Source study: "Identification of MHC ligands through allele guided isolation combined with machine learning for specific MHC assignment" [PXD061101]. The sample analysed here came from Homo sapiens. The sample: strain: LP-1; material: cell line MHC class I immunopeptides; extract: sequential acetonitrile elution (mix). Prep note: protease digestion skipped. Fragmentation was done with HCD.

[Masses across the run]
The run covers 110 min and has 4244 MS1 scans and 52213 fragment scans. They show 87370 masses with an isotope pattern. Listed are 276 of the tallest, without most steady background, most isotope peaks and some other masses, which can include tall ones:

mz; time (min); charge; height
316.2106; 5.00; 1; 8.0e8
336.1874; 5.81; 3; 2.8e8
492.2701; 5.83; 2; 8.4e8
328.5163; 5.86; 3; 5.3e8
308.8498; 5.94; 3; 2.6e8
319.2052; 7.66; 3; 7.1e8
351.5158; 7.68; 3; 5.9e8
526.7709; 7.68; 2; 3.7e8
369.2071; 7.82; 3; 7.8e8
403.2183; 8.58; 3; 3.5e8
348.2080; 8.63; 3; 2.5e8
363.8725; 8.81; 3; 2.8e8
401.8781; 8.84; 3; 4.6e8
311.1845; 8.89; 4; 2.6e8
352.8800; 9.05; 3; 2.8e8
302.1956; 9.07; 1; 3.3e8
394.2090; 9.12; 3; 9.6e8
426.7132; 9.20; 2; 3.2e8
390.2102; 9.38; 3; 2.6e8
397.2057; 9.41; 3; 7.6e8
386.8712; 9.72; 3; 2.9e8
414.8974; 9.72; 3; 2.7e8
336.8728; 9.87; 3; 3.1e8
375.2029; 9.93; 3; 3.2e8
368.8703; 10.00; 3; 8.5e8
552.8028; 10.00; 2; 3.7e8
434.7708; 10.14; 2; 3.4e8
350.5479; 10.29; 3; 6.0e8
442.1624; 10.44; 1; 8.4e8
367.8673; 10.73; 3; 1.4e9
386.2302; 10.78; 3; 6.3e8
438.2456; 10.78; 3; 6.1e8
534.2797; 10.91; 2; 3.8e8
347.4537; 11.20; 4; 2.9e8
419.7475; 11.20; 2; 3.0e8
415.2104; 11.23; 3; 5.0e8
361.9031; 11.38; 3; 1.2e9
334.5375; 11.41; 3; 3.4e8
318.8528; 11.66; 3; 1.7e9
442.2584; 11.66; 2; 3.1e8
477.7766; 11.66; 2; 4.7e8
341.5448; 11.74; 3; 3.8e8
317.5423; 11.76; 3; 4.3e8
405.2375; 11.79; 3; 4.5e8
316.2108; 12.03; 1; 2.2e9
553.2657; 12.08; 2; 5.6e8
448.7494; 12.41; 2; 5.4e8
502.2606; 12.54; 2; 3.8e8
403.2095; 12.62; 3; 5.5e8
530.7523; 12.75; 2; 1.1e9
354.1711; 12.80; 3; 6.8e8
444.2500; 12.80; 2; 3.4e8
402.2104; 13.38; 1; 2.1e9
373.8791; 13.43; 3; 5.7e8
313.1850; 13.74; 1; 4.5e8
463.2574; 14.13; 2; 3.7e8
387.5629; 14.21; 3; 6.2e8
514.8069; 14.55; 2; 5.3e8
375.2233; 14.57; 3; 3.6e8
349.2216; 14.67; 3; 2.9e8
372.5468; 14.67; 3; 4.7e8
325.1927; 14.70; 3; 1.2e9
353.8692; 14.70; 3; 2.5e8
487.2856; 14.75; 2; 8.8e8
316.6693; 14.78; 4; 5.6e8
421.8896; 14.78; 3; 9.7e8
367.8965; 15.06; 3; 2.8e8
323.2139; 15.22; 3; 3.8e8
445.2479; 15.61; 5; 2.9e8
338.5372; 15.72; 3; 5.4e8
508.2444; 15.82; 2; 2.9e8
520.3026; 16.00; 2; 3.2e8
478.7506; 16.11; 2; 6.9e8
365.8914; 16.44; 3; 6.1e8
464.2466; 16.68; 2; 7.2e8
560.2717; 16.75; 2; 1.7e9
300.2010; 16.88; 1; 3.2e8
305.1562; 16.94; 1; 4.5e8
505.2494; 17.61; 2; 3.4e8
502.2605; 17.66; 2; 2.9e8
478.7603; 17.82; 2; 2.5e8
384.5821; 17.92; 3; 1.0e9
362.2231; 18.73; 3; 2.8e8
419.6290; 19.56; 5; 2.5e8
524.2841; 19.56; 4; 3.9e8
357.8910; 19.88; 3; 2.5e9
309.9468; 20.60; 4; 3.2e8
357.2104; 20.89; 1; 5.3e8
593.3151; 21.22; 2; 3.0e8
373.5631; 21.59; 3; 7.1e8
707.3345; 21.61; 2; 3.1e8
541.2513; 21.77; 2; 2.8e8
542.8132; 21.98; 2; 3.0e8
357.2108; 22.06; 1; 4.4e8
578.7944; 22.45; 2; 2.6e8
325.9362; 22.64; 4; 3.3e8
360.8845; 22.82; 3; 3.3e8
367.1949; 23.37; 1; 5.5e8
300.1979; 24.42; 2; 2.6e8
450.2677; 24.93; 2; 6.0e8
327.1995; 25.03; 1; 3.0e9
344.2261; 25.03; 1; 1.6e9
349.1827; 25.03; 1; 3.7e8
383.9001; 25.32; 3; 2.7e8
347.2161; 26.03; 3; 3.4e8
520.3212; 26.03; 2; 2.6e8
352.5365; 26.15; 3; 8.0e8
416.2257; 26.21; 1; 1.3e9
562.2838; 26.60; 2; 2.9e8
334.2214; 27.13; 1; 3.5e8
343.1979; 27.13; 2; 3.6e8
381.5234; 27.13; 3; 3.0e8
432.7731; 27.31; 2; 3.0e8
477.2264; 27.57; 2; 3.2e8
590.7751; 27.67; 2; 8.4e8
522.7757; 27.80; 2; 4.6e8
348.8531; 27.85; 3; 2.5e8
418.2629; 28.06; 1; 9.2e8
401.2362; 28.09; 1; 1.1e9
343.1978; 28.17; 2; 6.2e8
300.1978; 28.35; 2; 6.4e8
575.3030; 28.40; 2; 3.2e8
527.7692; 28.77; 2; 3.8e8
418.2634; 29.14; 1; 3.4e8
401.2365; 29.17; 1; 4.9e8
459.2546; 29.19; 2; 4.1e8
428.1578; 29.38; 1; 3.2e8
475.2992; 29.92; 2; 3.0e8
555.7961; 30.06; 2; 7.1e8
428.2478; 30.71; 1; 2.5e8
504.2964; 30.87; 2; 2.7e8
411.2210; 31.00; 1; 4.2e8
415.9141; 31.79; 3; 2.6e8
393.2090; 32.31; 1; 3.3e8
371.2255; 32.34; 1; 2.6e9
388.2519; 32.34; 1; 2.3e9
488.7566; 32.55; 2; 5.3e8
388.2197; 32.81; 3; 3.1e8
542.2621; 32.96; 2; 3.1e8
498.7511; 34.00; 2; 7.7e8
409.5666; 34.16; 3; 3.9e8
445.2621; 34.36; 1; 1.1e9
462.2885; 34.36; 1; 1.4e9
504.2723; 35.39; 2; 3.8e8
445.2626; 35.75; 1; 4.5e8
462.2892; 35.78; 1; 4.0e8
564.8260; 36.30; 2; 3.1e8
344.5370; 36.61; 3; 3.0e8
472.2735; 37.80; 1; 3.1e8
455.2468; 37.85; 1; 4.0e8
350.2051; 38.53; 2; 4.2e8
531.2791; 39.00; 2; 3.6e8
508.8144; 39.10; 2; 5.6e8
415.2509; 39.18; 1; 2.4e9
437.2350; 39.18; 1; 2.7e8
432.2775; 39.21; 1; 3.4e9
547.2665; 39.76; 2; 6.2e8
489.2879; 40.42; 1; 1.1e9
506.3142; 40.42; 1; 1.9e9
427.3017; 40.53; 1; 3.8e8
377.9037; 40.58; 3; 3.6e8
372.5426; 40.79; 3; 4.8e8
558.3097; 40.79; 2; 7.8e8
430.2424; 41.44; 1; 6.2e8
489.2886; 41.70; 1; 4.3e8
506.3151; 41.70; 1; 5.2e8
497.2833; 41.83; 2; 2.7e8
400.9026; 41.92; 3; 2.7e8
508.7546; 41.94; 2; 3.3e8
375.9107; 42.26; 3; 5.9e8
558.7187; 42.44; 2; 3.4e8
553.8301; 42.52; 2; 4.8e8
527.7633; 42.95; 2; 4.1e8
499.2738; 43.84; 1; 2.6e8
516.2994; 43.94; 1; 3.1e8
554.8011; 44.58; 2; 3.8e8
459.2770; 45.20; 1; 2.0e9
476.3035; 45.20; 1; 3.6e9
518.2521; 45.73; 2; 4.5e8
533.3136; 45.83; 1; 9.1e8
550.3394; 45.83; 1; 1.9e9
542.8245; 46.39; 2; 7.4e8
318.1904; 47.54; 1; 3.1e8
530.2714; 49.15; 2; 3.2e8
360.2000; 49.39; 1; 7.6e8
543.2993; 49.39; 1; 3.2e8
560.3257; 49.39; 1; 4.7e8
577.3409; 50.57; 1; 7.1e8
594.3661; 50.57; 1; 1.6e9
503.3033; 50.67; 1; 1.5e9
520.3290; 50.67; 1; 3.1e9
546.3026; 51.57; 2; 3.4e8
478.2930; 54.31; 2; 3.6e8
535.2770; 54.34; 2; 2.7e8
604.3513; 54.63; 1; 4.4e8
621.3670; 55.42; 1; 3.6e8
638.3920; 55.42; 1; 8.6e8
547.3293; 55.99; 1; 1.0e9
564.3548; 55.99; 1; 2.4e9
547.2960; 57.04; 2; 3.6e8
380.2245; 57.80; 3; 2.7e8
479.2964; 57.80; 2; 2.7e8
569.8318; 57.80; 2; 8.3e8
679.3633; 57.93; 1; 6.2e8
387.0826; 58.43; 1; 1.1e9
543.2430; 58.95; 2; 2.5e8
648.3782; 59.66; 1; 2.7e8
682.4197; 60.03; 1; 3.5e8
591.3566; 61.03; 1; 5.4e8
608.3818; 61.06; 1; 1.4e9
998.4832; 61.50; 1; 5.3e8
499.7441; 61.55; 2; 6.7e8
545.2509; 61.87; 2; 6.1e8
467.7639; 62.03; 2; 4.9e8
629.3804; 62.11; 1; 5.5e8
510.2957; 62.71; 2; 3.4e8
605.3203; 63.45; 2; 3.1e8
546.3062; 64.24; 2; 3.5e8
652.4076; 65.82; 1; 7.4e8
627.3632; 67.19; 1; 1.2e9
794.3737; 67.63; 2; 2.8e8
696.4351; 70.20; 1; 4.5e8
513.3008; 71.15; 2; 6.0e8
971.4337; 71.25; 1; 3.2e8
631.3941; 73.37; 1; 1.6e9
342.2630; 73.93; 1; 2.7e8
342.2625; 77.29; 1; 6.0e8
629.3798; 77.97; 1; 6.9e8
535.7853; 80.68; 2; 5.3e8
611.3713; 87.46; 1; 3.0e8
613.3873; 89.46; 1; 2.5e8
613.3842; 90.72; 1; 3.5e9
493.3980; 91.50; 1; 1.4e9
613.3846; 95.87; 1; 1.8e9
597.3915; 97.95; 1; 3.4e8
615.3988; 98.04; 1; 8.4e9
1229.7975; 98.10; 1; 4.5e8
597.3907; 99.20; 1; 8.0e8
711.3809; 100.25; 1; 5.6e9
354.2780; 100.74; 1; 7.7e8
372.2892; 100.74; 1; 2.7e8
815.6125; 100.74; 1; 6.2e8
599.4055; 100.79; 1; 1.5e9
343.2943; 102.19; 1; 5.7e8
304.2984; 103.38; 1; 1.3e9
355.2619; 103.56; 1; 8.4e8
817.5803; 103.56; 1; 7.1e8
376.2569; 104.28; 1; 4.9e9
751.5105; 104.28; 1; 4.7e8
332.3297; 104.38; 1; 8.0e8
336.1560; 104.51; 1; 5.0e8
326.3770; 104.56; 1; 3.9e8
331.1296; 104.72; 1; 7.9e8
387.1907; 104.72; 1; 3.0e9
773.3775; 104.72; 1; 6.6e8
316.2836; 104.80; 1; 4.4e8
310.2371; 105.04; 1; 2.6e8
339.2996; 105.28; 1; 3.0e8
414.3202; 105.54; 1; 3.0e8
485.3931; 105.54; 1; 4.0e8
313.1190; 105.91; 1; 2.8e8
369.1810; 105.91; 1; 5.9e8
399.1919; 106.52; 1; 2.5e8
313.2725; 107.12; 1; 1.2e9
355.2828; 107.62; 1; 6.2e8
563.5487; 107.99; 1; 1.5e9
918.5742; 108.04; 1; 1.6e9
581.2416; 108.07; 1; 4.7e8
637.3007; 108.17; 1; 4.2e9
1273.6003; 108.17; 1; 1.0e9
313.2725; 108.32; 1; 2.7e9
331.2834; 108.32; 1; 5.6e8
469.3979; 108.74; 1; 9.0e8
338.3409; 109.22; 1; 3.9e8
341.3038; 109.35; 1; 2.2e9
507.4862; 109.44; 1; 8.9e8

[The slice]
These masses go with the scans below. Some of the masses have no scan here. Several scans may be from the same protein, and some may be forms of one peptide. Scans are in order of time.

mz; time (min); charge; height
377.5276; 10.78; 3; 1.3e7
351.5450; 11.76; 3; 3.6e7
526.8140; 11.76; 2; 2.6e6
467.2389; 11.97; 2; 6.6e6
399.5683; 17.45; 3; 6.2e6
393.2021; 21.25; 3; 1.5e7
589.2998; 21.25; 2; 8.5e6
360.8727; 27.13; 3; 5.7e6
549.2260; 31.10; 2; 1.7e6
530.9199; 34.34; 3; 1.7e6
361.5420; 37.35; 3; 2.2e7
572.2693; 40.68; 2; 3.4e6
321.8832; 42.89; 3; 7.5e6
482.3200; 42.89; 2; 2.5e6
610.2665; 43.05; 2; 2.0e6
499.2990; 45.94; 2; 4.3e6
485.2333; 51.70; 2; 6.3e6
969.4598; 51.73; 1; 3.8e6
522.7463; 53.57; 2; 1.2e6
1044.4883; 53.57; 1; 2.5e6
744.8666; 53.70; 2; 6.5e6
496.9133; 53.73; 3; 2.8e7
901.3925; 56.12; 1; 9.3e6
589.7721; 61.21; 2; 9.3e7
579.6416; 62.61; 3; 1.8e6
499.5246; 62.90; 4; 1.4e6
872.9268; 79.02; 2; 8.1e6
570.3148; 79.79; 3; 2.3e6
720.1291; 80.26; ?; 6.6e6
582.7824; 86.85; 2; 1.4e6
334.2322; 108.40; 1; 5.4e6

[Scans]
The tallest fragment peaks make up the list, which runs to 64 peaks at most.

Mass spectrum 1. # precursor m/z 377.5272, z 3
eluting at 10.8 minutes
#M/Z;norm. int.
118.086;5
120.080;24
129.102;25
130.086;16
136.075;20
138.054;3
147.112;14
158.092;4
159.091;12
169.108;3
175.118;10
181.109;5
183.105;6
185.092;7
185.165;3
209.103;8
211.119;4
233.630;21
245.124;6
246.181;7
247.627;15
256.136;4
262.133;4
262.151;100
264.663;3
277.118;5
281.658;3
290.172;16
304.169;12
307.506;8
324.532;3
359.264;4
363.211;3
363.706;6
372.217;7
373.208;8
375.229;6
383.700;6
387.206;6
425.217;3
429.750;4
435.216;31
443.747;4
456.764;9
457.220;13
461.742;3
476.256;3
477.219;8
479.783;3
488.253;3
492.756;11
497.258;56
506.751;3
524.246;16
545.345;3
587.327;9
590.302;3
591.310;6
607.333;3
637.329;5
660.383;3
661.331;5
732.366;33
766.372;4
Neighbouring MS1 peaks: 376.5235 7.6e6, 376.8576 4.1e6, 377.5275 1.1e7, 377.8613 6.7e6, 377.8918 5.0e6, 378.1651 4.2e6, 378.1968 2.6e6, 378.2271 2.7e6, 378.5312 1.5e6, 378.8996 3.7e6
Candidate: HAREIFDSR
Reliability: high, 99%
Source protein: Alpha-enolase (ENO1, P06733)
Matched peaks: 262.151 [y2], 497.258 [y8^2], 435.216 [b7^2], 120.080 [imm(F)], 524.246 [y4], 247.627 [b4^2], 304.169 [b5^2], 175.118 [y1], 209.103 [b2], 477.219 [b4-17], 245.124 [y2-17], 183.105 [b3^2], 637.329 [y5], 181.109 [a2], 158.092 [y1-17], 766.372 [y6], 461.742 [y7^2], 607.333 [b5], 488.253 [y8-18^2], 590.302 [b5-17]

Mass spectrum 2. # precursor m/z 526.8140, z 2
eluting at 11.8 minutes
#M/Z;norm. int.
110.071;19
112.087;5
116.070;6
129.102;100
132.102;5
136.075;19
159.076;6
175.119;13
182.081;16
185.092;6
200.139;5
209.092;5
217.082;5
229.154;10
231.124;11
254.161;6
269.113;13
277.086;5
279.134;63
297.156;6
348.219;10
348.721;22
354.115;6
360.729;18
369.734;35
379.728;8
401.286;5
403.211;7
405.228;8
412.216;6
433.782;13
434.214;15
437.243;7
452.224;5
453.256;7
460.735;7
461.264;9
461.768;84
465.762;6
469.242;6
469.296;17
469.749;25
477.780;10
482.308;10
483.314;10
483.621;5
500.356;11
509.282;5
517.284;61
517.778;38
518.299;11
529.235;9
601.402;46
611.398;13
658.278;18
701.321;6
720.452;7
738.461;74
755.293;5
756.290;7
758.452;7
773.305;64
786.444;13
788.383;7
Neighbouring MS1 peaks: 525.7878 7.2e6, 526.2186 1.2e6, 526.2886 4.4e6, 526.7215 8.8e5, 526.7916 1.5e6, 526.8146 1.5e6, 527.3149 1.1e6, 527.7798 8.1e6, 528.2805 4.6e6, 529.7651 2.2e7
Candidate: DAKHTVILR
Reliability: high, 99%
Source protein: Beta-1-syntrophin (SNTB1, Q13884)
Matched peaks: 738.461 [y6], 601.402 [y5], 369.734 [y6^2], 110.071 [imm(H)], 360.729 [y6-18^2], 469.296 [y8^2], 434.214 [b4-18], 433.782 [y7^2], 175.119 [y1], 500.356 [y4], 518.299 [precursor-17^2], 720.452 [y6-18], 159.076 [a2], 297.156 [b3-18], 112.087 [imm(R-17)], 401.286 [y3], 452.224 [b4]

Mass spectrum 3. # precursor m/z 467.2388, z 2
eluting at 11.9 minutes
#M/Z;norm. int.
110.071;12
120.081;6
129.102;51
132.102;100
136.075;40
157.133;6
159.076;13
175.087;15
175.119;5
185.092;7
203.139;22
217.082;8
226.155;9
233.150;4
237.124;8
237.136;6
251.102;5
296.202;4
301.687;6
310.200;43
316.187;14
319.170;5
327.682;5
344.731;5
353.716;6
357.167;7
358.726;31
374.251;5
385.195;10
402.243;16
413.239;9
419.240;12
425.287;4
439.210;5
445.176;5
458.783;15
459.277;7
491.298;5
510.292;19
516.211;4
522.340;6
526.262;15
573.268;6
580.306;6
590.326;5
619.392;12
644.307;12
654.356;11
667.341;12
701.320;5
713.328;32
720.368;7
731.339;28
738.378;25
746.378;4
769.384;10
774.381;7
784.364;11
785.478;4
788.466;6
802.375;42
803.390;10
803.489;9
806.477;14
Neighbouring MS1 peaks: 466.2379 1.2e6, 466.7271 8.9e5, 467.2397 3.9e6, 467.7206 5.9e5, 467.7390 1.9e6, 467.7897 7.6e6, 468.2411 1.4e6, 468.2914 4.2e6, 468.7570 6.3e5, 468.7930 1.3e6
Candidate: KPM[Oxidation]EAASAI
Reliability: high, 99%
Source protein: Guanine nucleotide-binding protein-like 3 (GNL3, Q9BVP2)
Matched peaks: 132.102 [y1], 802.375 [b8], 713.328 [b7-18], 731.339 [b7], 738.378 [b8-64], 203.139 [y2], 644.307 [b6], 667.341 [b7-64], 784.364 [b8-18], 226.155 [b2], 774.381 [a8], 357.167 [b7-18^2], 573.268 [b5], 580.306 [b6-64], 445.176 [int(PM[Oxidation]EA)], 516.211 [int(PM[Oxidation]EAA)]
Probably co-isolated: KPKAPPPSL/2 at m/z 467.79, with 316.187 [y3], 413.239 [y4], 425.287 [b4], 510.292 [y5], 522.340 [b5], 619.392 [b6], 806.477 [y8]

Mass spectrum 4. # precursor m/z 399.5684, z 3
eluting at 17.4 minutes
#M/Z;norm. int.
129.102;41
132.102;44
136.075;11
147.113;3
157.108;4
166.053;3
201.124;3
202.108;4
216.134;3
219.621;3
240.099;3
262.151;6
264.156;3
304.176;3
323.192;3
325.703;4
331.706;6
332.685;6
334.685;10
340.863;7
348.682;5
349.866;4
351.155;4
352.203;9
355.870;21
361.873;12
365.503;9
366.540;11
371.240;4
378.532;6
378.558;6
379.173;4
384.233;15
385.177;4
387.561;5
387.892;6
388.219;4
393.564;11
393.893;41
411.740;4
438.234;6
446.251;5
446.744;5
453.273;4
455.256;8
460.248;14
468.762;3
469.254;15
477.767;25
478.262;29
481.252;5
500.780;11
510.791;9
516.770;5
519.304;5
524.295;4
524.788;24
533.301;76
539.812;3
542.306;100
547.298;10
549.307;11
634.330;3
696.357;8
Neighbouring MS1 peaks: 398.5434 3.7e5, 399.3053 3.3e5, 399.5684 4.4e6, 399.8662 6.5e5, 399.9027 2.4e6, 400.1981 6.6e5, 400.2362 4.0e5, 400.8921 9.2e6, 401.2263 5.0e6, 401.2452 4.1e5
Candidate: RFKDRFSKL
Reliability: fairly high, 95%
Source protein: Serine/threonine-protein kinase RIO3 (RIOK3, O14730)
Matched peaks: 533.301 [b8^2], 132.102 [y1], 393.893 [precursor-17^3], 524.788 [b8-17^2], 469.254 [b7^2], 460.248 [b7-18^2], 393.564 [precursor-18^3], 547.298 [b4], 352.203 [b5^2], 519.304 [a4], 325.703 [y5^2], 524.295 [b8-18^2], 304.176 [b2]

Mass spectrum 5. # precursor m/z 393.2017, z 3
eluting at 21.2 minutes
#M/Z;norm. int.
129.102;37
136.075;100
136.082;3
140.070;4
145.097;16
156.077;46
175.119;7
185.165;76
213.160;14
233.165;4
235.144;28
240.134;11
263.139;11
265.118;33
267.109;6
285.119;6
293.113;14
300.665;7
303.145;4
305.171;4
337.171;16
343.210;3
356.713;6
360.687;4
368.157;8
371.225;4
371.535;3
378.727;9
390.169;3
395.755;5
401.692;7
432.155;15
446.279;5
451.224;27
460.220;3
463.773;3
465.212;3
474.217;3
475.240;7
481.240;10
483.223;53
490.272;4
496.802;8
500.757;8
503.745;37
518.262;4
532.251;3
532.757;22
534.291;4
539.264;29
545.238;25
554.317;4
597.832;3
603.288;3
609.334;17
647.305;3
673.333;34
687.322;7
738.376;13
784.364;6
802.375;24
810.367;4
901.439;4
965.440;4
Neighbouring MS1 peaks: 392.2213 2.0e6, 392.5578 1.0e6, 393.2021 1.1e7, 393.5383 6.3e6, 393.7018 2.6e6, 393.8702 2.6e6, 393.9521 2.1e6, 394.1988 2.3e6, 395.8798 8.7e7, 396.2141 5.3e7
Candidate: IVYEKIM[Oxidation]EH
Reliability: high, 99%
Source protein: U5 small nuclear ribonucleoprotein 200 kDa helicase (SNRNP200, O75643)
Matched peaks: 136.075 [imm(Y)], 185.165 [a2], 483.223 [y7^2], 156.077 [y1], 673.333 [y5], 265.118 [int(YE-28)], 235.144 [int(VY-28)], 451.224 [y7-64^2], 545.238 [y4], 802.375 [y6], 532.757 [y8^2], 609.334 [y5-64], 337.171 [y5^2], 432.155 [y3], 293.113 [int(YE)], 213.160 [b2], 738.376 [y6-64], 263.139 [int(VY)], 481.240 [y4-64], 500.757 [y8-64^2], 368.157 [y3-64], 401.692 [y6^2], 267.109 [y2-18], 784.364 [y6-18], 285.119 [y2], 965.440 [y7], 305.171 [y5-64^2], 371.225 [int(EKI)], 534.291 [int(YEKI)], 518.262 [int(EKIM[Oxidation])], 901.439 [y7-64], 474.217 [y7-18^2], 390.169 [int(IM[Oxidation]E)]

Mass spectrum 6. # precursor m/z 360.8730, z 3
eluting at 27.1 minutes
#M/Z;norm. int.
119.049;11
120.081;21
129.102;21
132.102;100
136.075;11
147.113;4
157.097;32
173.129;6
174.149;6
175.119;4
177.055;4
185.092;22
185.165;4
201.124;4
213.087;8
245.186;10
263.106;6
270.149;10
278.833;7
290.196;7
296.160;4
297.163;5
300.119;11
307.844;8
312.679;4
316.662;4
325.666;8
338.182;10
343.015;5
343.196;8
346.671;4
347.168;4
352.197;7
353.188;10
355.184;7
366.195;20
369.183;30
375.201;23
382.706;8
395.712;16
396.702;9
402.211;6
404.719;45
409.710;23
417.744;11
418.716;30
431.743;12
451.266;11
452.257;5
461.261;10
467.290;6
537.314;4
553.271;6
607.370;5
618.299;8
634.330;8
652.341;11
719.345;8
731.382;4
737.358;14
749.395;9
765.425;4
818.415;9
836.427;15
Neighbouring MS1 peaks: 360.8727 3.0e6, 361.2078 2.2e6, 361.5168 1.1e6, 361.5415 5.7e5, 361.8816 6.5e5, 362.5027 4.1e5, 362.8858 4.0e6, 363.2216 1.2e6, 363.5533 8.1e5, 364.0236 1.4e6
Candidate: SPDAKHTVIL
Reliability: high, 99%
Source protein: Beta-1-syntrophin (SNTB1, Q13884)
Matched peaks: 132.102 [y1], 157.097 [a2], 369.183 [b7^2], 418.716 [b8^2], 409.710 [b8-18^2], 185.092 [b2], 836.427 [b8], 737.358 [b7], 300.119 [b3], 451.266 [int(HTVI)], 338.182 [int(HTV)], 245.186 [y2], 818.415 [b8-18], 618.299 [b6-18], 213.087 [int(PD)], 719.345 [b7-18], 173.129 [int(TV-28)], 201.124 [int(TV)]

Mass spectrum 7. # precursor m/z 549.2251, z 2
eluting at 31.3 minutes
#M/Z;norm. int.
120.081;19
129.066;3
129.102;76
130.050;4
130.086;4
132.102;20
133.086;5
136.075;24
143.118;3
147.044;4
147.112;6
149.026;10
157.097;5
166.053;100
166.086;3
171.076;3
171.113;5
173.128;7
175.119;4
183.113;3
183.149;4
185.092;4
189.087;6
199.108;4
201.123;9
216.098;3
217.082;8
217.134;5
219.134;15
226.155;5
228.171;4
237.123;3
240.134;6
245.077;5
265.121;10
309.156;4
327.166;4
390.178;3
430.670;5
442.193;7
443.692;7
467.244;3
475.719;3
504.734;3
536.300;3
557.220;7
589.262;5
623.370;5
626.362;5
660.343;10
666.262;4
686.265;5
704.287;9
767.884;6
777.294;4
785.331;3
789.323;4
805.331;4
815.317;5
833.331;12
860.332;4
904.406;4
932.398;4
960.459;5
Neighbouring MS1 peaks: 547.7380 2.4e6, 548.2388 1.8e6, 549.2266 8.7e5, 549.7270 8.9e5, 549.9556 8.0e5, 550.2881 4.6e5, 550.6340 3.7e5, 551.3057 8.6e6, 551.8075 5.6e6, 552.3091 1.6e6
Candidate: FPTQDDEVM[Oxidation]
Reliability: medium, 75%
Source protein: Probable ATP-dependent RNA helicase DDX47 (DDX47, Q9H0S4), if the peptide is right
Matched peaks: 166.053 [y1], 120.081 [imm(F)], 833.331 [b7], 265.121 [y2], 704.287 [b6], 201.123 [y2-64], 442.193 [int(PTQD)], 557.220 [int(PTQDD)], 589.262 [b5], 686.265 [int(PTQDDE)], 217.134 [a2], 815.317 [b7-18], 805.331 [a7], 904.406 [a8], 932.398 [b8], 309.156 [int(PTQ-18)], 327.166 [int(PTQ)], 789.323 [y7-64]

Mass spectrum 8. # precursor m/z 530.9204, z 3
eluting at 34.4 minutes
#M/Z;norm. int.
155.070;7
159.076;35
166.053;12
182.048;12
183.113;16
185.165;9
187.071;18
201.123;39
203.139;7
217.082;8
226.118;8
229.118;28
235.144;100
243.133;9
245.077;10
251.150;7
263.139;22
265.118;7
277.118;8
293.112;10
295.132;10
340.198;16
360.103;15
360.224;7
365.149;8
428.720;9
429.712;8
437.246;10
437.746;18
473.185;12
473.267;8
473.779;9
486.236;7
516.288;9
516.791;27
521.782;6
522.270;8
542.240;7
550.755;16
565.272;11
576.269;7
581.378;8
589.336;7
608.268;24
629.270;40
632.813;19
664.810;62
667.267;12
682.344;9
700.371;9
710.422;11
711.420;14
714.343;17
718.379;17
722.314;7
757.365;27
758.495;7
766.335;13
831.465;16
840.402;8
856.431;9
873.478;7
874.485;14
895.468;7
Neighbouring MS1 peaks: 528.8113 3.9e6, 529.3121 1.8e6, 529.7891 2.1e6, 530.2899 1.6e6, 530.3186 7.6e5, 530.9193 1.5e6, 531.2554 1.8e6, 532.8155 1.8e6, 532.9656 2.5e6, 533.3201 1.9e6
Candidate: YVIDEDVKSGRYM[Oxidation]
Reliability: high, 99%
Source protein: Cytospin-A (SPECC1L, Q69YQ0)
Matched peaks: 235.144 [a2], 664.810 [y11^2], 629.270 [y5], 757.365 [y6], 608.268 [y10^2], 263.139 [b2], 632.813 [y11-64^2], 714.343 [y12^2], 550.755 [y9^2], 360.103 [int(DED)], 473.185 [int(IDED)], 166.053 [y1], 565.272 [y5-64], 682.344 [y12-64^2], 856.431 [y7], 428.720 [y7^2], 265.118 [y2-64], 576.269 [y10-64^2], 542.240 [y4], 486.236 [y8^2]

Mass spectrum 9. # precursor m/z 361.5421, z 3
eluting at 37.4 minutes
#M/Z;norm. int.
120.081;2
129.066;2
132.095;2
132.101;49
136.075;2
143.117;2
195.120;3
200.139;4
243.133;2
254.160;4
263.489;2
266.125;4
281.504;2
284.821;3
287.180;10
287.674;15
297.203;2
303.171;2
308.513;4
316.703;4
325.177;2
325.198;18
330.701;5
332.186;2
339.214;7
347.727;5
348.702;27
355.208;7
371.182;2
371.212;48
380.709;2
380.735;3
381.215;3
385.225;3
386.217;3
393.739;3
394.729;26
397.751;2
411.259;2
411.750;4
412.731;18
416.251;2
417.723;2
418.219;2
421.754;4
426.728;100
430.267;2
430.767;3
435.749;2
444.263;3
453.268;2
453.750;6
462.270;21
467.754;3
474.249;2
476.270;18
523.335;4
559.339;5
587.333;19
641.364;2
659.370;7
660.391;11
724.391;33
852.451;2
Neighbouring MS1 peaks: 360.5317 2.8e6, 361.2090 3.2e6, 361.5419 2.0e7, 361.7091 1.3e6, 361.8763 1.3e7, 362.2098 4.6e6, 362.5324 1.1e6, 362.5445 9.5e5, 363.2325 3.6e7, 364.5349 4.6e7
Candidate: M[Oxidation]RLGLHQVL
Reliability: fairly high, 95%
Source protein: Protein diaphanous homolog 1 (DIAPH1, O60610)
Matched peaks: 426.728 [b7^2], 132.101 [y1], 724.391 [b6], 587.333 [b5], 660.391 [b6-64], 559.339 [a5], 266.125 [int(HQ)], 523.335 [b5-64], 467.754 [b8-17^2], 474.249 [b4], 417.723 [b7-18^2], 418.219 [b7-17^2], 852.451 [b7]

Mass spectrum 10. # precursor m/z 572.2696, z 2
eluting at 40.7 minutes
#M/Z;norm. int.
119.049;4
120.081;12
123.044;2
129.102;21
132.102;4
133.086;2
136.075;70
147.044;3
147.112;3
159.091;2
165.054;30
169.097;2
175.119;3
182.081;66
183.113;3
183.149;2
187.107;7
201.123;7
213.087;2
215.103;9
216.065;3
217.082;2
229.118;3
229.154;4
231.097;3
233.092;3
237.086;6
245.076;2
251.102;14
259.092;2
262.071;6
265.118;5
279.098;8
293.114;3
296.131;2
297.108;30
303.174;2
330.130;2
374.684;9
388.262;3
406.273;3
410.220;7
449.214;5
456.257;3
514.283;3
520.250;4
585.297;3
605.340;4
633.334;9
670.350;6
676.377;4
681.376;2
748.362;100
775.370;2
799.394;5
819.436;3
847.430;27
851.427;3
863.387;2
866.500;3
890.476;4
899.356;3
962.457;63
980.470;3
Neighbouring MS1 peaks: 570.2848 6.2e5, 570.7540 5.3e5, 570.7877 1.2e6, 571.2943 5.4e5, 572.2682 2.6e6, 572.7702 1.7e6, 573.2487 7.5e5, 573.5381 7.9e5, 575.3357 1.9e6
Candidate: YERALDVDY
Reliability: high, 99%
Source protein: Crooked neck-like protein 1 (CRNKL1, Q9BZJ0)
Matched peaks: 748.362 [b6], 136.075 [imm(Y)], 182.081 [y1], 962.457 [b8], 297.108 [y2], 847.430 [b7], 215.103 [int(DV)], 374.684 [b6^2], 633.334 [b5], 279.098 [y2-18], 187.107 [int(DV-28)], 201.123 [int(LD-28)], 265.118 [a2], 449.214 [b3], 520.250 [b4], 605.340 [a5], 293.114 [b2], 229.118 [int(LD)], 851.427 [y7], 819.436 [a7], 456.257 [int(RALD)], 980.470 [y8], 330.130 [int(DVD)]

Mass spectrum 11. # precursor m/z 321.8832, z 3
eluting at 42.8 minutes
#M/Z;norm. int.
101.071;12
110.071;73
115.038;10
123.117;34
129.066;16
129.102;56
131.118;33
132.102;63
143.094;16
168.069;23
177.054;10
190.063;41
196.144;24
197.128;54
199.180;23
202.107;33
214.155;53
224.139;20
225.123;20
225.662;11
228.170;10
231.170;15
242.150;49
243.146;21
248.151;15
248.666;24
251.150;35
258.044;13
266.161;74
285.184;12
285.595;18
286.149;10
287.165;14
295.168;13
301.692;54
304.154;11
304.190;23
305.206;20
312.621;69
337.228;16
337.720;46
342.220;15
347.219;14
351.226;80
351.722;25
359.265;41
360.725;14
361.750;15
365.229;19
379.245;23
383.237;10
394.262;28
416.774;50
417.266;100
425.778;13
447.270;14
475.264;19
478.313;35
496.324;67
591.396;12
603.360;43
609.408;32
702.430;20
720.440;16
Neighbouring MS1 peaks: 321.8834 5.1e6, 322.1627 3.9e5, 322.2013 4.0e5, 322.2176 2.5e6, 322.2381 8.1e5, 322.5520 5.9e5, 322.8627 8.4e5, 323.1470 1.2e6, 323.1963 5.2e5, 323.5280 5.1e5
Candidate: LQIIHKVL
Reliability: high, 98%
Source protein: Cadherin-like and PC-esterase domain-containing protein 1 (CPED1, A4D0V7)
Matched peaks: 417.266 [y7-17^2], 110.071 [imm(H)], 496.324 [y4], 132.102 [y1], 214.155 [a2], 416.774 [b7^2], 242.150 [b2], 359.265 [y3], 478.313 [y4-18], 609.408 [y5], 248.666 [y4^2], 379.245 [int(IHK)], 225.123 [b2-17], 305.206 [y5^2], 224.139 [b2-18], 365.229 [int(HKV)], 231.170 [y2], 361.750 [y6^2], 425.778 [y7^2], 101.071 [imm(Q)]

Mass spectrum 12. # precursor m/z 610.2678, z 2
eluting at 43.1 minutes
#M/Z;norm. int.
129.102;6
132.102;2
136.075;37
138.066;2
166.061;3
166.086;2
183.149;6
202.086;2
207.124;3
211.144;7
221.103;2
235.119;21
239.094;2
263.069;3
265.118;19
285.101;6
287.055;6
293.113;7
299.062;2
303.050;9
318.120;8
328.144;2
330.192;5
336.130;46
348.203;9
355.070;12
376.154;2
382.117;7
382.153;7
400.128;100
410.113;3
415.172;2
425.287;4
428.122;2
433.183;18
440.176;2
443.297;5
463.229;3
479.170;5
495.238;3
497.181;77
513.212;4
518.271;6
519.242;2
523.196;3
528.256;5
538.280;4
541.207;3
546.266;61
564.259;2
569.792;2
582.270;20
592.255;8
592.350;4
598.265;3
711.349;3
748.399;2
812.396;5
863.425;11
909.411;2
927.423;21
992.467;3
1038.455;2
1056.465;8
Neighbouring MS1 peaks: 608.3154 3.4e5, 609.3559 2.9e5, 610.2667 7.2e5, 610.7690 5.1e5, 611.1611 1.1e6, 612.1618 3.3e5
Candidate: YEDTLREM[Oxidation]F
Reliability: high, 99%
Source protein: Paired amphipathic helix protein Sin3b (SIN3B, O75182)
Matched peaks: 136.075 [imm(Y)], 927.423 [y7], 265.118 [a2], 863.425 [y7-64], 1056.465 [y8], 293.113 [b2], 812.396 [y6], 992.467 [y8-64], 711.349 [y5], 598.265 [y4], 748.399 [y6-64], 909.411 [y7-18], 1038.455 [y8-18], 166.086 [y1]

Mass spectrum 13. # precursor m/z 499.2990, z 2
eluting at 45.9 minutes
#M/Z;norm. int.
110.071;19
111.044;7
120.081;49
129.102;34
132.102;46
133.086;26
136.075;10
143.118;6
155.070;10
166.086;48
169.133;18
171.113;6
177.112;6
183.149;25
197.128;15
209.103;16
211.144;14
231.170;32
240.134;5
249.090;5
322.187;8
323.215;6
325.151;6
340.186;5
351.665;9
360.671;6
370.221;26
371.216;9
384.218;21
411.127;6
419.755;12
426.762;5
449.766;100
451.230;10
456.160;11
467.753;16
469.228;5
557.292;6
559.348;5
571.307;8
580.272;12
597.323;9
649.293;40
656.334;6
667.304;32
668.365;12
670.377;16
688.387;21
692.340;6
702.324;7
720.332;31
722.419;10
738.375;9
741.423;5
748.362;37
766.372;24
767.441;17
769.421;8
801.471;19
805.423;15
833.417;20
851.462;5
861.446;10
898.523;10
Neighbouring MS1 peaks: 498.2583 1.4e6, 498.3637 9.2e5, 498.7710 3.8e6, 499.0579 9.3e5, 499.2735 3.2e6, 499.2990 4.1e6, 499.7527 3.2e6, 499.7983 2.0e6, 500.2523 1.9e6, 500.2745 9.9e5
Candidate: VPLEEKAVL
Reliability: high, 99%
Source protein: pre-rRNA 2'-O-ribose RNA methyltransferase FTSJ3 (FTSJ3, Q8IY81)
Matched peaks: 449.766 [y8^2], 132.102 [y1], 231.170 [y2], 384.218 [b7^2], 688.387 [y6], 801.471 [y7], 169.133 [a2], 670.377 [y6-18], 197.128 [b2], 668.365 [int(PLEEKA)], 898.523 [y8], 597.323 [int(PLEEK)], 559.348 [y5], 469.228 [int(PLEE)], 340.186 [b6-17^2]

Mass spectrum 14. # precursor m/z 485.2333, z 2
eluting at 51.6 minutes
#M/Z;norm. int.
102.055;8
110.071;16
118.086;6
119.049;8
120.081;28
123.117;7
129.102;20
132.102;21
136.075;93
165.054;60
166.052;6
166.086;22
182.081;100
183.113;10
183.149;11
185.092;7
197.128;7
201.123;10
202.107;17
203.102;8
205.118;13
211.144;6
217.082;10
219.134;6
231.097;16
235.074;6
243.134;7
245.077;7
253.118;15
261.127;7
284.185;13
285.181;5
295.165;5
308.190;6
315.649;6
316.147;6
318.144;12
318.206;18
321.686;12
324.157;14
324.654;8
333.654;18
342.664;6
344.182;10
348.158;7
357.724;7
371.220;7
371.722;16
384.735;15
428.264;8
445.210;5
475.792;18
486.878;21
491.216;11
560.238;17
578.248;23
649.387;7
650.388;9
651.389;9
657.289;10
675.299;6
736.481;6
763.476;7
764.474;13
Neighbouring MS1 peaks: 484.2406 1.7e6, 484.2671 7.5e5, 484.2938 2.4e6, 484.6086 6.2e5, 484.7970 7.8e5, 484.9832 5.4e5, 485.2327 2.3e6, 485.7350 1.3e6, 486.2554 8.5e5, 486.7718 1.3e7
Candidate: TEIM[Oxidation]SPLY
Reliability: high, 99%
Source protein: pre-rRNA 2'-O-ribose RNA methyltransferase FTSJ3 (FTSJ3, Q8IY81)
Matched peaks: 182.081 [y1], 136.075 [imm(Y)], 578.248 [b5], 560.238 [b5-18], 231.097 [b2], 491.216 [b4], 344.182 [b3], 657.289 [b6-18], 203.102 [a2], 102.055 [imm(E)], 348.158 [int(IM[Oxidation]S)], 675.299 [b6], 295.165 [y2], 445.210 [int(IM[Oxidation]SP)]

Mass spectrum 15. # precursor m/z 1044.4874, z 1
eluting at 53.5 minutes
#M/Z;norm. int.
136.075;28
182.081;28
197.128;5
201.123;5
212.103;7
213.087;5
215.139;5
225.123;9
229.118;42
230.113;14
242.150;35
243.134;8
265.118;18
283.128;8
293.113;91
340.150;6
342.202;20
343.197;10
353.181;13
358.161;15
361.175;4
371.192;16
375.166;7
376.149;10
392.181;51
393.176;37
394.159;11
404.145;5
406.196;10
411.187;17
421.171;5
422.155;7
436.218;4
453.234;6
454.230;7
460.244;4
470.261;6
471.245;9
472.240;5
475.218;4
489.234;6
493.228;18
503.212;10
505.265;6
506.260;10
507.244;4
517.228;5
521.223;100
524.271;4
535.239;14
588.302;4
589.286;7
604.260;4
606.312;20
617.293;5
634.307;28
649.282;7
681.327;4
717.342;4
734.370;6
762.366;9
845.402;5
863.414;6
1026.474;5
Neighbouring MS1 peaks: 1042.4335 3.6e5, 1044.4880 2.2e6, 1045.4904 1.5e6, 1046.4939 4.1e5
Candidate: YEVEIQTY
Reliability: high, 99%
Source protein: Centromere protein F (CENPF, P49454)
Matched peaks: 521.223 [b4], 293.113 [b2], 392.181 [b3], 229.118 [int(EV)], 393.176 [y3-18], 242.150 [int(IQ)], 182.081 [y1], 634.307 [b5], 136.075 [imm(Y)], 606.312 [a5], 342.202 [int(VEI)], 493.228 [a4], 265.118 [a2], 411.187 [y3], 371.192 [int(EIQ)], 358.161 [int(EVE)], 230.113 [int(QT)], 353.181 [int(EIQ-18)], 506.260 [y4-18], 503.212 [b4-18], 343.197 [int(IQT)], 225.123 [int(EI-18)], 471.245 [int(EVEI)], 762.366 [b6], 243.134 [int(EI)], 283.128 [y2], 212.103 [int(QT-18)], 340.150 [int(EVE-18)], 734.370 [y6-18], 863.414 [b7], 470.261 [int(VEIQ)], 1026.474 [precursor-18], 472.240 [int(EIQT)], 215.139 [int(EI-28)], 845.402 [b7-18], 201.123 [int(EV-28)], 524.271 [y4], 507.244 [y4-17]

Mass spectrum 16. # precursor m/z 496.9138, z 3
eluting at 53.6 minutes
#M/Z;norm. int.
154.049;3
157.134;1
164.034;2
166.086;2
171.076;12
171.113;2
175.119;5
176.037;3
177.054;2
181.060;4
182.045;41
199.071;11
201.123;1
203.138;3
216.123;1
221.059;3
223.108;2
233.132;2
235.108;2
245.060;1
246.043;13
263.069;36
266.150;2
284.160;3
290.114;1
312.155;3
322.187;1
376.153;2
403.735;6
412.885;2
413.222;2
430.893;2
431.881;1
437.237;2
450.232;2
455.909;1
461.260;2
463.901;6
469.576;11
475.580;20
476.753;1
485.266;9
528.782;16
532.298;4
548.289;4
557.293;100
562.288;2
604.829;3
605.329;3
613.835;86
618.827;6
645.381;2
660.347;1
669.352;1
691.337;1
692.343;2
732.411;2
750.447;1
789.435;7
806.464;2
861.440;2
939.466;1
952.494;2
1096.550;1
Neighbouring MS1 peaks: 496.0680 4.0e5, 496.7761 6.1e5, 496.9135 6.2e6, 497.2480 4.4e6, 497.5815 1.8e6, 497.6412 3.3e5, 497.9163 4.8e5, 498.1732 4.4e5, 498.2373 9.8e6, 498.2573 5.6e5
Candidate: DM[Oxidation]LGSYGSLARFR
Reliability: high, 99%
Source protein: Proteasome subunit beta type-4 (PSMB4, P28070)
Matched peaks: 557.293 [y10^2], 613.835 [y11^2], 263.069 [b2], 475.580 [precursor-64^3], 528.782 [y9^2], 199.071 [b2-64], 485.266 [y8^2], 789.435 [y7-17], 403.735 [y7^2], 175.119 [y1], 532.298 [y4-17], 548.289 [y10-18^2], 605.329 [y11-18^2 isotope], 604.829 [y11-18^2], 312.155 [b3-64], 645.381 [y5-17], 732.411 [y6-17], 806.464 [y7], 952.494 [y8-17], 171.113 [int(LG)], 376.153 [b3], 461.260 [y3-17], 1096.550 [y10-17], 322.187 [y2], 476.753 [y8-17^2], 201.123 [int(SL)], 245.060 [b2-18]

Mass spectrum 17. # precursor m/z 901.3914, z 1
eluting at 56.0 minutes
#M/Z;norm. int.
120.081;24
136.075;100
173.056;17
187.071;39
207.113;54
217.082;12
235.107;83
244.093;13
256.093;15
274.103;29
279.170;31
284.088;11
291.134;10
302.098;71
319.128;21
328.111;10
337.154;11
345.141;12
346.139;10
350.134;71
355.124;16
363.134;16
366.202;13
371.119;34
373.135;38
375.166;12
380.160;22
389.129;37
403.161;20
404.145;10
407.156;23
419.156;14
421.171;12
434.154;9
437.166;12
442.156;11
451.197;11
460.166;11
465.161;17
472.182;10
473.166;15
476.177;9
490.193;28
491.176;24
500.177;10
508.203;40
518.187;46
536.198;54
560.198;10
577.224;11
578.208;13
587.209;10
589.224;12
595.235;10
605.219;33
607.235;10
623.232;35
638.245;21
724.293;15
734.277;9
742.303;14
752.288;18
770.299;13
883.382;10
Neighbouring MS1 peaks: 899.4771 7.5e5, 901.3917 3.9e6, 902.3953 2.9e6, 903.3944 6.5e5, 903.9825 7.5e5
Candidate: YADGESFL
Reliability: fairly high, 95%
Source protein: Proteasome subunit beta type-4 (PSMB4, P28070)
Matched peaks: 136.075 [imm(Y)], 235.107 [b2], 302.098 [int(DGE)], 350.134 [b3], 207.113 [a2], 536.198 [b5], 518.187 [b5-18], 508.203 [a5], 187.071 [int(AD)], 373.135 [int(ADGE)], 389.129 [int(DGES)], 623.232 [b6], 605.219 [b6-18], 279.170 [y2], 274.103 [int(GES)], 120.081 [imm(F)], 407.156 [b4], 752.288 [b7-18], 173.056 [int(DG)], 256.093 [int(GES-18)], 742.303 [a7], 366.202 [y3], 770.299 [b7], 244.093 [int(ADG)], 217.082 [int(ES)], 421.171 [int(GESF)], 284.088 [int(DGE-18)], 595.235 [a6], 883.382 [precursor-18]

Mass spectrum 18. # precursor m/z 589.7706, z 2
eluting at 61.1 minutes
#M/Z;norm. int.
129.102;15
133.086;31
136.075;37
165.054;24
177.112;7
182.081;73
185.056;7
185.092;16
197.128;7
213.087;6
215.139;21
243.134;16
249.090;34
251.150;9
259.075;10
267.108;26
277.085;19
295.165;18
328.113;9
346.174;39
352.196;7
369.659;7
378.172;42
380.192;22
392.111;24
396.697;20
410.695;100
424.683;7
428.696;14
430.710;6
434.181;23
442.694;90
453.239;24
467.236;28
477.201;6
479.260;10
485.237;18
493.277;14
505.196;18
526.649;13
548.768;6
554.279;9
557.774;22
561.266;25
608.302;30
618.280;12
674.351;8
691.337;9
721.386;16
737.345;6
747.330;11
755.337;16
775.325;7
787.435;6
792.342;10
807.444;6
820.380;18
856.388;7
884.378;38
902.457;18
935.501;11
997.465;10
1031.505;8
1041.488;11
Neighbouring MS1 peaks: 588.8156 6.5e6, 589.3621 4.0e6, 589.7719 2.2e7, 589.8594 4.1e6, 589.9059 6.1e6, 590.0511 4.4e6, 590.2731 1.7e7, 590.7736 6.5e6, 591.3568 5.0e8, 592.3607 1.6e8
Candidate: M[Oxidation]EDLIHEIY
Reliability: high, 99%
Source protein: Large ribosomal subunit protein uL30 (RPL7, P18124)
Matched peaks: 442.694 [b7^2], 182.081 [y1], 378.172 [b6^2], 884.378 [b7], 136.075 [imm(Y)], 249.090 [a2], 267.108 [int(HE)], 561.266 [y4], 392.111 [b3], 557.774 [precursor-64^2], 380.192 [int(IHE)], 215.139 [int(EI-28)], 277.085 [b2], 820.380 [b7-64], 295.165 [y2], 902.457 [y7], 505.196 [b4], 243.134 [int(EI)], 755.337 [b6], 493.277 [int(LIHE)], 618.280 [b5], 259.075 [b2-18], 479.260 [int(DLIH)], 997.465 [b8], 328.113 [b3-64], 251.150 [int(IH)], 691.337 [b6-64], 554.279 [b5-64], 1031.505 [y8], 674.351 [y5], 856.388 [a7], 477.201 [a4], 787.435 [y6], 213.087 [b2-64]

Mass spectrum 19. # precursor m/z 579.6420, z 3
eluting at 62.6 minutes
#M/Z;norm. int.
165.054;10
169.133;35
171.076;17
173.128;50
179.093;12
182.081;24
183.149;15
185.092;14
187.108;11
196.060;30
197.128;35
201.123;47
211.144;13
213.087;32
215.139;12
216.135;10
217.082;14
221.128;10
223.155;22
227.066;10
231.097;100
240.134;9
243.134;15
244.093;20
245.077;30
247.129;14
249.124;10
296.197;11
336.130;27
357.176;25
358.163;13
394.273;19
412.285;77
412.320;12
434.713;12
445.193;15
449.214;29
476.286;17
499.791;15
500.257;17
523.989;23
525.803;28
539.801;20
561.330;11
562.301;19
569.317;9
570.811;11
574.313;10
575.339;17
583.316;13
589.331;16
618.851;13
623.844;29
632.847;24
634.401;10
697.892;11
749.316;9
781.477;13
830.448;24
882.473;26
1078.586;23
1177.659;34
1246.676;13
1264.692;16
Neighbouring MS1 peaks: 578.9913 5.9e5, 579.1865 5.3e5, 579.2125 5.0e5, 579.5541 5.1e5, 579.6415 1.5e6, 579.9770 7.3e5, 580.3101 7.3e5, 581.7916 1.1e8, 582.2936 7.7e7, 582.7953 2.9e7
Candidate: KSFIKDYPVVSIEDP
Reliability: high, 99%
Source protein: Alpha-enolase (ENO1, P06733)
Matched peaks: 231.097 [y2], 1177.659 [b10], 213.087 [y2-18], 623.844 [b11-18^2], 882.473 [b7], 632.847 [b11^2], 1078.586 [b9], 539.801 [b9^2], 476.286 [b4], 1264.692 [b11], 589.331 [b10^2], 445.193 [int(SIED)], 358.163 [int(IED)], 1246.676 [b11-18], 296.197 [int(PVV)], 216.135 [b2]

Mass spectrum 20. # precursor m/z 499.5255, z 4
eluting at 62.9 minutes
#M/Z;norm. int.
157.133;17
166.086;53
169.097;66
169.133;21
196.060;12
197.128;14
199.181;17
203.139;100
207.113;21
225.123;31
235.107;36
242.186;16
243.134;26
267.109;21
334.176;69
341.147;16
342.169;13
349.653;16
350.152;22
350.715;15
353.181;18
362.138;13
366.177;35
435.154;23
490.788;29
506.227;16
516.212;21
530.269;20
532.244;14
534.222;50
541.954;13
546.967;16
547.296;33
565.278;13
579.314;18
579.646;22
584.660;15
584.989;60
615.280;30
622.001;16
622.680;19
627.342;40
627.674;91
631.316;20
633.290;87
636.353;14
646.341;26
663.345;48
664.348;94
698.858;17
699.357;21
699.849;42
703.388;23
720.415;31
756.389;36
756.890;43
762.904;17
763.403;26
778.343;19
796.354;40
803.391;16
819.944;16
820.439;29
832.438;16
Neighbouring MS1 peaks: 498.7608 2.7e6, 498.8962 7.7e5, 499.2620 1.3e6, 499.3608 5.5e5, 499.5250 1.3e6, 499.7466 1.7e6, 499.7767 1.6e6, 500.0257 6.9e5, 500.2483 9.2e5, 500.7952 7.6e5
Candidate: [Acetyl]-SILKIHAREIFDSRGNP
Reliability: high, 99%
Source protein: Alpha-enolase (ENO1, P06733)
Matched peaks: 584.989 [y15^3], 756.890 [y13^2 isotope], 699.849 [y12^2], 627.342 [b16^3], 756.389 [y13^2], 547.296 [y14^3], 225.123 [b2-18], 820.439 [y14^2], 243.134 [b2], 530.269 [y5], 631.316 [y11^2], 622.680 [y16^3]

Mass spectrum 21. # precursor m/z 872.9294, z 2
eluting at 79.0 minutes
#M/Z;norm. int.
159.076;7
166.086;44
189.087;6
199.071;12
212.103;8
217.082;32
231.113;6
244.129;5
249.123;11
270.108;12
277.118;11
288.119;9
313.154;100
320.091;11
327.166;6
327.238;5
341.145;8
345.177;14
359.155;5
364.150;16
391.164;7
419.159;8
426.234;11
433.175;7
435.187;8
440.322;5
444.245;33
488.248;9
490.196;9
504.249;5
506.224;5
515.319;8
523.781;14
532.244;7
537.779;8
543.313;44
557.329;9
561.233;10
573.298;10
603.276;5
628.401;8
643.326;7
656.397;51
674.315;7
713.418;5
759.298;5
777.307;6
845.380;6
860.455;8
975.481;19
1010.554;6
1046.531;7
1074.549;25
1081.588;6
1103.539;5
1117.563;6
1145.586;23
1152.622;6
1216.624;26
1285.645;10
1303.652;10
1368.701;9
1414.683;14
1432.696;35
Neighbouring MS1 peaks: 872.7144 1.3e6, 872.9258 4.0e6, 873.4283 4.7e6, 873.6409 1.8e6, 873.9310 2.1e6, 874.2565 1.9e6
Candidate: TDKVVIGM[Oxidation]DVAASEFF
Reliability: high, 99%
Source protein: Alpha-enolase (ENO1, P06733)
Matched peaks: 313.154 [y2], 656.397 [b6], 166.086 [y1], 543.313 [b5], 1432.696 [b14], 444.245 [b4], 217.082 [b2], 1216.624 [b12], 1074.549 [b10], 1145.586 [b11], 975.481 [b9], 364.150 [int(SEF)], 1414.683 [b14-18], 345.177 [b3], 270.108 [int(ASE-18)], 199.071 [b2-18], 320.091 [int(GM[Oxidation]D)], 426.234 [b4-18], 249.123 [int(EF-28)], 277.118 [int(EF)], 1303.652 [b13], 1285.645 [b13-18], 573.298 [b11^2], 1368.701 [b14-64], 488.248 [b9^2], 288.119 [int(ASE)], 419.159 [int(GM[Oxidation]DV)], 435.187 [int(ASEF)], 628.401 [a6], 537.779 [b10^2], 860.455 [b8], 515.319 [a5], 433.175 [int(IGM[Oxidation]D)], 159.076 [int(AS)], 643.326 [b13-18^2], 1152.622 [b12-64], 189.087 [a2], 1081.588 [b11-64], 327.166 [b3-18], 1010.554 [b10-64], 244.129 [int(DK)], 359.155 [int(AASE)], 713.418 [b7], 440.322 [int(KVVI)], 327.238 [int(KVV)]

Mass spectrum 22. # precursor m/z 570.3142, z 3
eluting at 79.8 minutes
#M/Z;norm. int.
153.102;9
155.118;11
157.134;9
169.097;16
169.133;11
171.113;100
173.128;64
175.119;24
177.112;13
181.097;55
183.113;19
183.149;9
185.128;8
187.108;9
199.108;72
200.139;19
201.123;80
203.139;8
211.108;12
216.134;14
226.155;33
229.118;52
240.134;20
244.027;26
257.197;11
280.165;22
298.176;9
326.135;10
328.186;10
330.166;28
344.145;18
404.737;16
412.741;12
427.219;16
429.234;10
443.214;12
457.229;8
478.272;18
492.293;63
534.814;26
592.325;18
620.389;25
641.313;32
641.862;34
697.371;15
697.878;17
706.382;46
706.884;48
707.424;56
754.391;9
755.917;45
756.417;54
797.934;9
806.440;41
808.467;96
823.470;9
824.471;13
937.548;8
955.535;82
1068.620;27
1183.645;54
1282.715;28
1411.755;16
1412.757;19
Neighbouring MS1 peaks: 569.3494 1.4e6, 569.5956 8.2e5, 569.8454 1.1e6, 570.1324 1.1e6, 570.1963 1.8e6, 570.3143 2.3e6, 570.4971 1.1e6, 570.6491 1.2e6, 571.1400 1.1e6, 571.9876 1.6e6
Candidate: PTVEVDLFTSKGLFR
Reliability: high, 99%
Source protein: Alpha-enolase (ENO1, P06733)
Matched peaks: 171.113 [a2], 808.467 [y7], 955.535 [y8], 201.123 [int(TV)], 199.108 [b2], 173.128 [int(TV-28)], 492.293 [y4], 707.424 [y6], 181.097 [b2-18], 1183.645 [y10], 756.417 [y13^2 isotope], 229.118 [int(VE)], 706.884 [y12^2 isotope], 706.382 [y12^2], 755.917 [y13^2], 806.440 [y14^2], 641.862 [y11^2], 641.313 [b6], 330.166 [int(TVE)], 1282.715 [y11], 1068.620 [y9], 534.814 [y9^2], 620.389 [y5], 175.119 [y1], 280.165 [b3-18], 183.113 [int(TV-18)], 1412.757 [y12 isotope], 592.325 [y10^2], 344.145 [int(EVD)], 478.272 [y8^2], 697.878 [y12-18^2 isotope], 1411.755 [y12], 427.219 [b4], 404.737 [y7^2], 697.371 [y12-18^2], 216.134 [int(SK)], 443.214 [int(VEVD)], 211.108 [int(VE-18)], 326.135 [int(EVD-18)], 429.234 [int(TVEV)], 328.186 [int(VEV)], 754.391 [b7], 298.176 [b3], 797.934 [y14-17^2], 457.229 [int(EVDL)]

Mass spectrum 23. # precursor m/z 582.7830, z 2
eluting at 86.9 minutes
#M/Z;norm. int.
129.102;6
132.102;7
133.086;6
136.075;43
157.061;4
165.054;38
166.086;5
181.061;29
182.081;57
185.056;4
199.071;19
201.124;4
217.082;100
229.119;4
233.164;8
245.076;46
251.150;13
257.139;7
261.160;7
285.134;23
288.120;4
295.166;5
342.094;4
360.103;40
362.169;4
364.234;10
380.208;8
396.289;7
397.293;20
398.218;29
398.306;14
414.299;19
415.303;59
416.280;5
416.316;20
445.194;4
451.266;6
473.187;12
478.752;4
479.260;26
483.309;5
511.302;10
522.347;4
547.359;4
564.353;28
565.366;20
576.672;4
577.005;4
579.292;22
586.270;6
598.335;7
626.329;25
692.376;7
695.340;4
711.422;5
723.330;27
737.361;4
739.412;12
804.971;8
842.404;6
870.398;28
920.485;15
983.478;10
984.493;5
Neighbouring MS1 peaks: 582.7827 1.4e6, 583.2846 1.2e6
Candidate: DEDLIHFLY
Reliability: high, 99%
Source protein: E3 ubiquitin-protein ligase HECTD3 (HECTD3, Q5T447)
Matched peaks: 217.082 [a2], 182.081 [y1], 245.076 [b2], 136.075 [imm(Y)], 360.103 [b3], 398.218 [int(IHF)], 870.398 [b7], 723.330 [b6], 479.260 [int(DLIH)], 285.134 [int(HF)], 579.292 [y4], 920.485 [y7], 251.150 [int(IH)], 473.187 [b4], 364.234 [int(LIH)], 511.302 [int(LIHF)], 983.478 [b8], 233.164 [int(FL-28)], 261.160 [int(FL)], 692.376 [y5], 257.139 [int(HF-28)], 842.404 [a7], 586.270 [b5], 295.166 [y2], 342.094 [b3-18], 201.124 [int(DL-28)], 229.119 [int(DL)], 362.169 [b6^2], 445.194 [a4]

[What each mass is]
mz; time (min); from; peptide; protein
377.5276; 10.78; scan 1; HAREIFDSR; ENO1
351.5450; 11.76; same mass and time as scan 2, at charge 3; DAKHTVILR; SNTB1
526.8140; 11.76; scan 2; DAKHTVILR; SNTB1
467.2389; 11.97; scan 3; KPM[Oxidation]EAASAI; GNL3
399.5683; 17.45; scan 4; RFKDRFSKL; RIOK3
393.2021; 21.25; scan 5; IVYEKIM[Oxidation]EH; SNRNP200
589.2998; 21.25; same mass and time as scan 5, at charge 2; IVYEKIM[Oxidation]EH; SNRNP200
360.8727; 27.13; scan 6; SPDAKHTVIL; SNTB1
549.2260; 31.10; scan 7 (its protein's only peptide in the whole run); FPTQDDEVM[Oxidation] (uncertain); DDX47, if the peptide is right (rests on one peptide)
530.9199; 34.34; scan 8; YVIDEDVKSGRYM[Oxidation]; SPECC1L
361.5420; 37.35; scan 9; M[Oxidation]RLGLHQVL; DIAPH1
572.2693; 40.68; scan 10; YERALDVDY; CRNKL1
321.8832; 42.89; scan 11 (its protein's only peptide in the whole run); LQIIHKVL; CPED1 (rests on one peptide)
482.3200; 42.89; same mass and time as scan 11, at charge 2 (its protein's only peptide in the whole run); LQIIHKVL; CPED1 (rests on one peptide)
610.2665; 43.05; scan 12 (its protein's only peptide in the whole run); YEDTLREM[Oxidation]F; SIN3B (rests on one peptide)
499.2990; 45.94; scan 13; VPLEEKAVL; FTSJ3
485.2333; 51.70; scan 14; TEIM[Oxidation]SPLY; FTSJ3
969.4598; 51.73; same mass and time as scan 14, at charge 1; TEIM[Oxidation]SPLY; FTSJ3
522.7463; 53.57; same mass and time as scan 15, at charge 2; YEVEIQTY; CENPF
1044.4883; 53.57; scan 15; YEVEIQTY; CENPF
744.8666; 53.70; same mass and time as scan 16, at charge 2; DM[Oxidation]LGSYGSLARFR; PSMB4
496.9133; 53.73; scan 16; DM[Oxidation]LGSYGSLARFR; PSMB4
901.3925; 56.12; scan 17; YADGESFL; PSMB4
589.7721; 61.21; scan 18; M[Oxidation]EDLIHEIY; RPL7
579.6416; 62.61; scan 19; KSFIKDYPVVSIEDP; ENO1
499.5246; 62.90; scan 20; [Acetyl]-SILKIHAREIFDSRGNP; ENO1
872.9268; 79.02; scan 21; TDKVVIGM[Oxidation]DVAASEFF; ENO1
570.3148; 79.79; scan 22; PTVEVDLFTSKGLFR; ENO1
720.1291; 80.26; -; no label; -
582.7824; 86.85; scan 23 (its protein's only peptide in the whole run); DEDLIHFLY; HECTD3 (rests on one peptide)
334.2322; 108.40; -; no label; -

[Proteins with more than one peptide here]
- Scans 1, 19, 20, 21 and 22: 5 peptides of Alpha-enolase (ENO1, P06733). These scans cover residues 2-32, 237-252 and 281-295 of its 434 residues.
- Scans 2 and 6: 2 peptides of Beta-1-syntrophin (SNTB1, Q13884). These scans cover residues 269-279 of its 538 residues.
- Scans 13 and 14: 2 peptides of pre-rRNA 2'-O-ribose RNA methyltransferase FTSJ3 (FTSJ3, Q8IY81). These scans cover residues 513-521 and 580-587 of its 847 residues.
- Scans 16 and 17: 2 peptides of Proteasome subunit beta type-4 (PSMB4, P28070). These scans cover residues 70-82 and 160-167 of its 264 residues.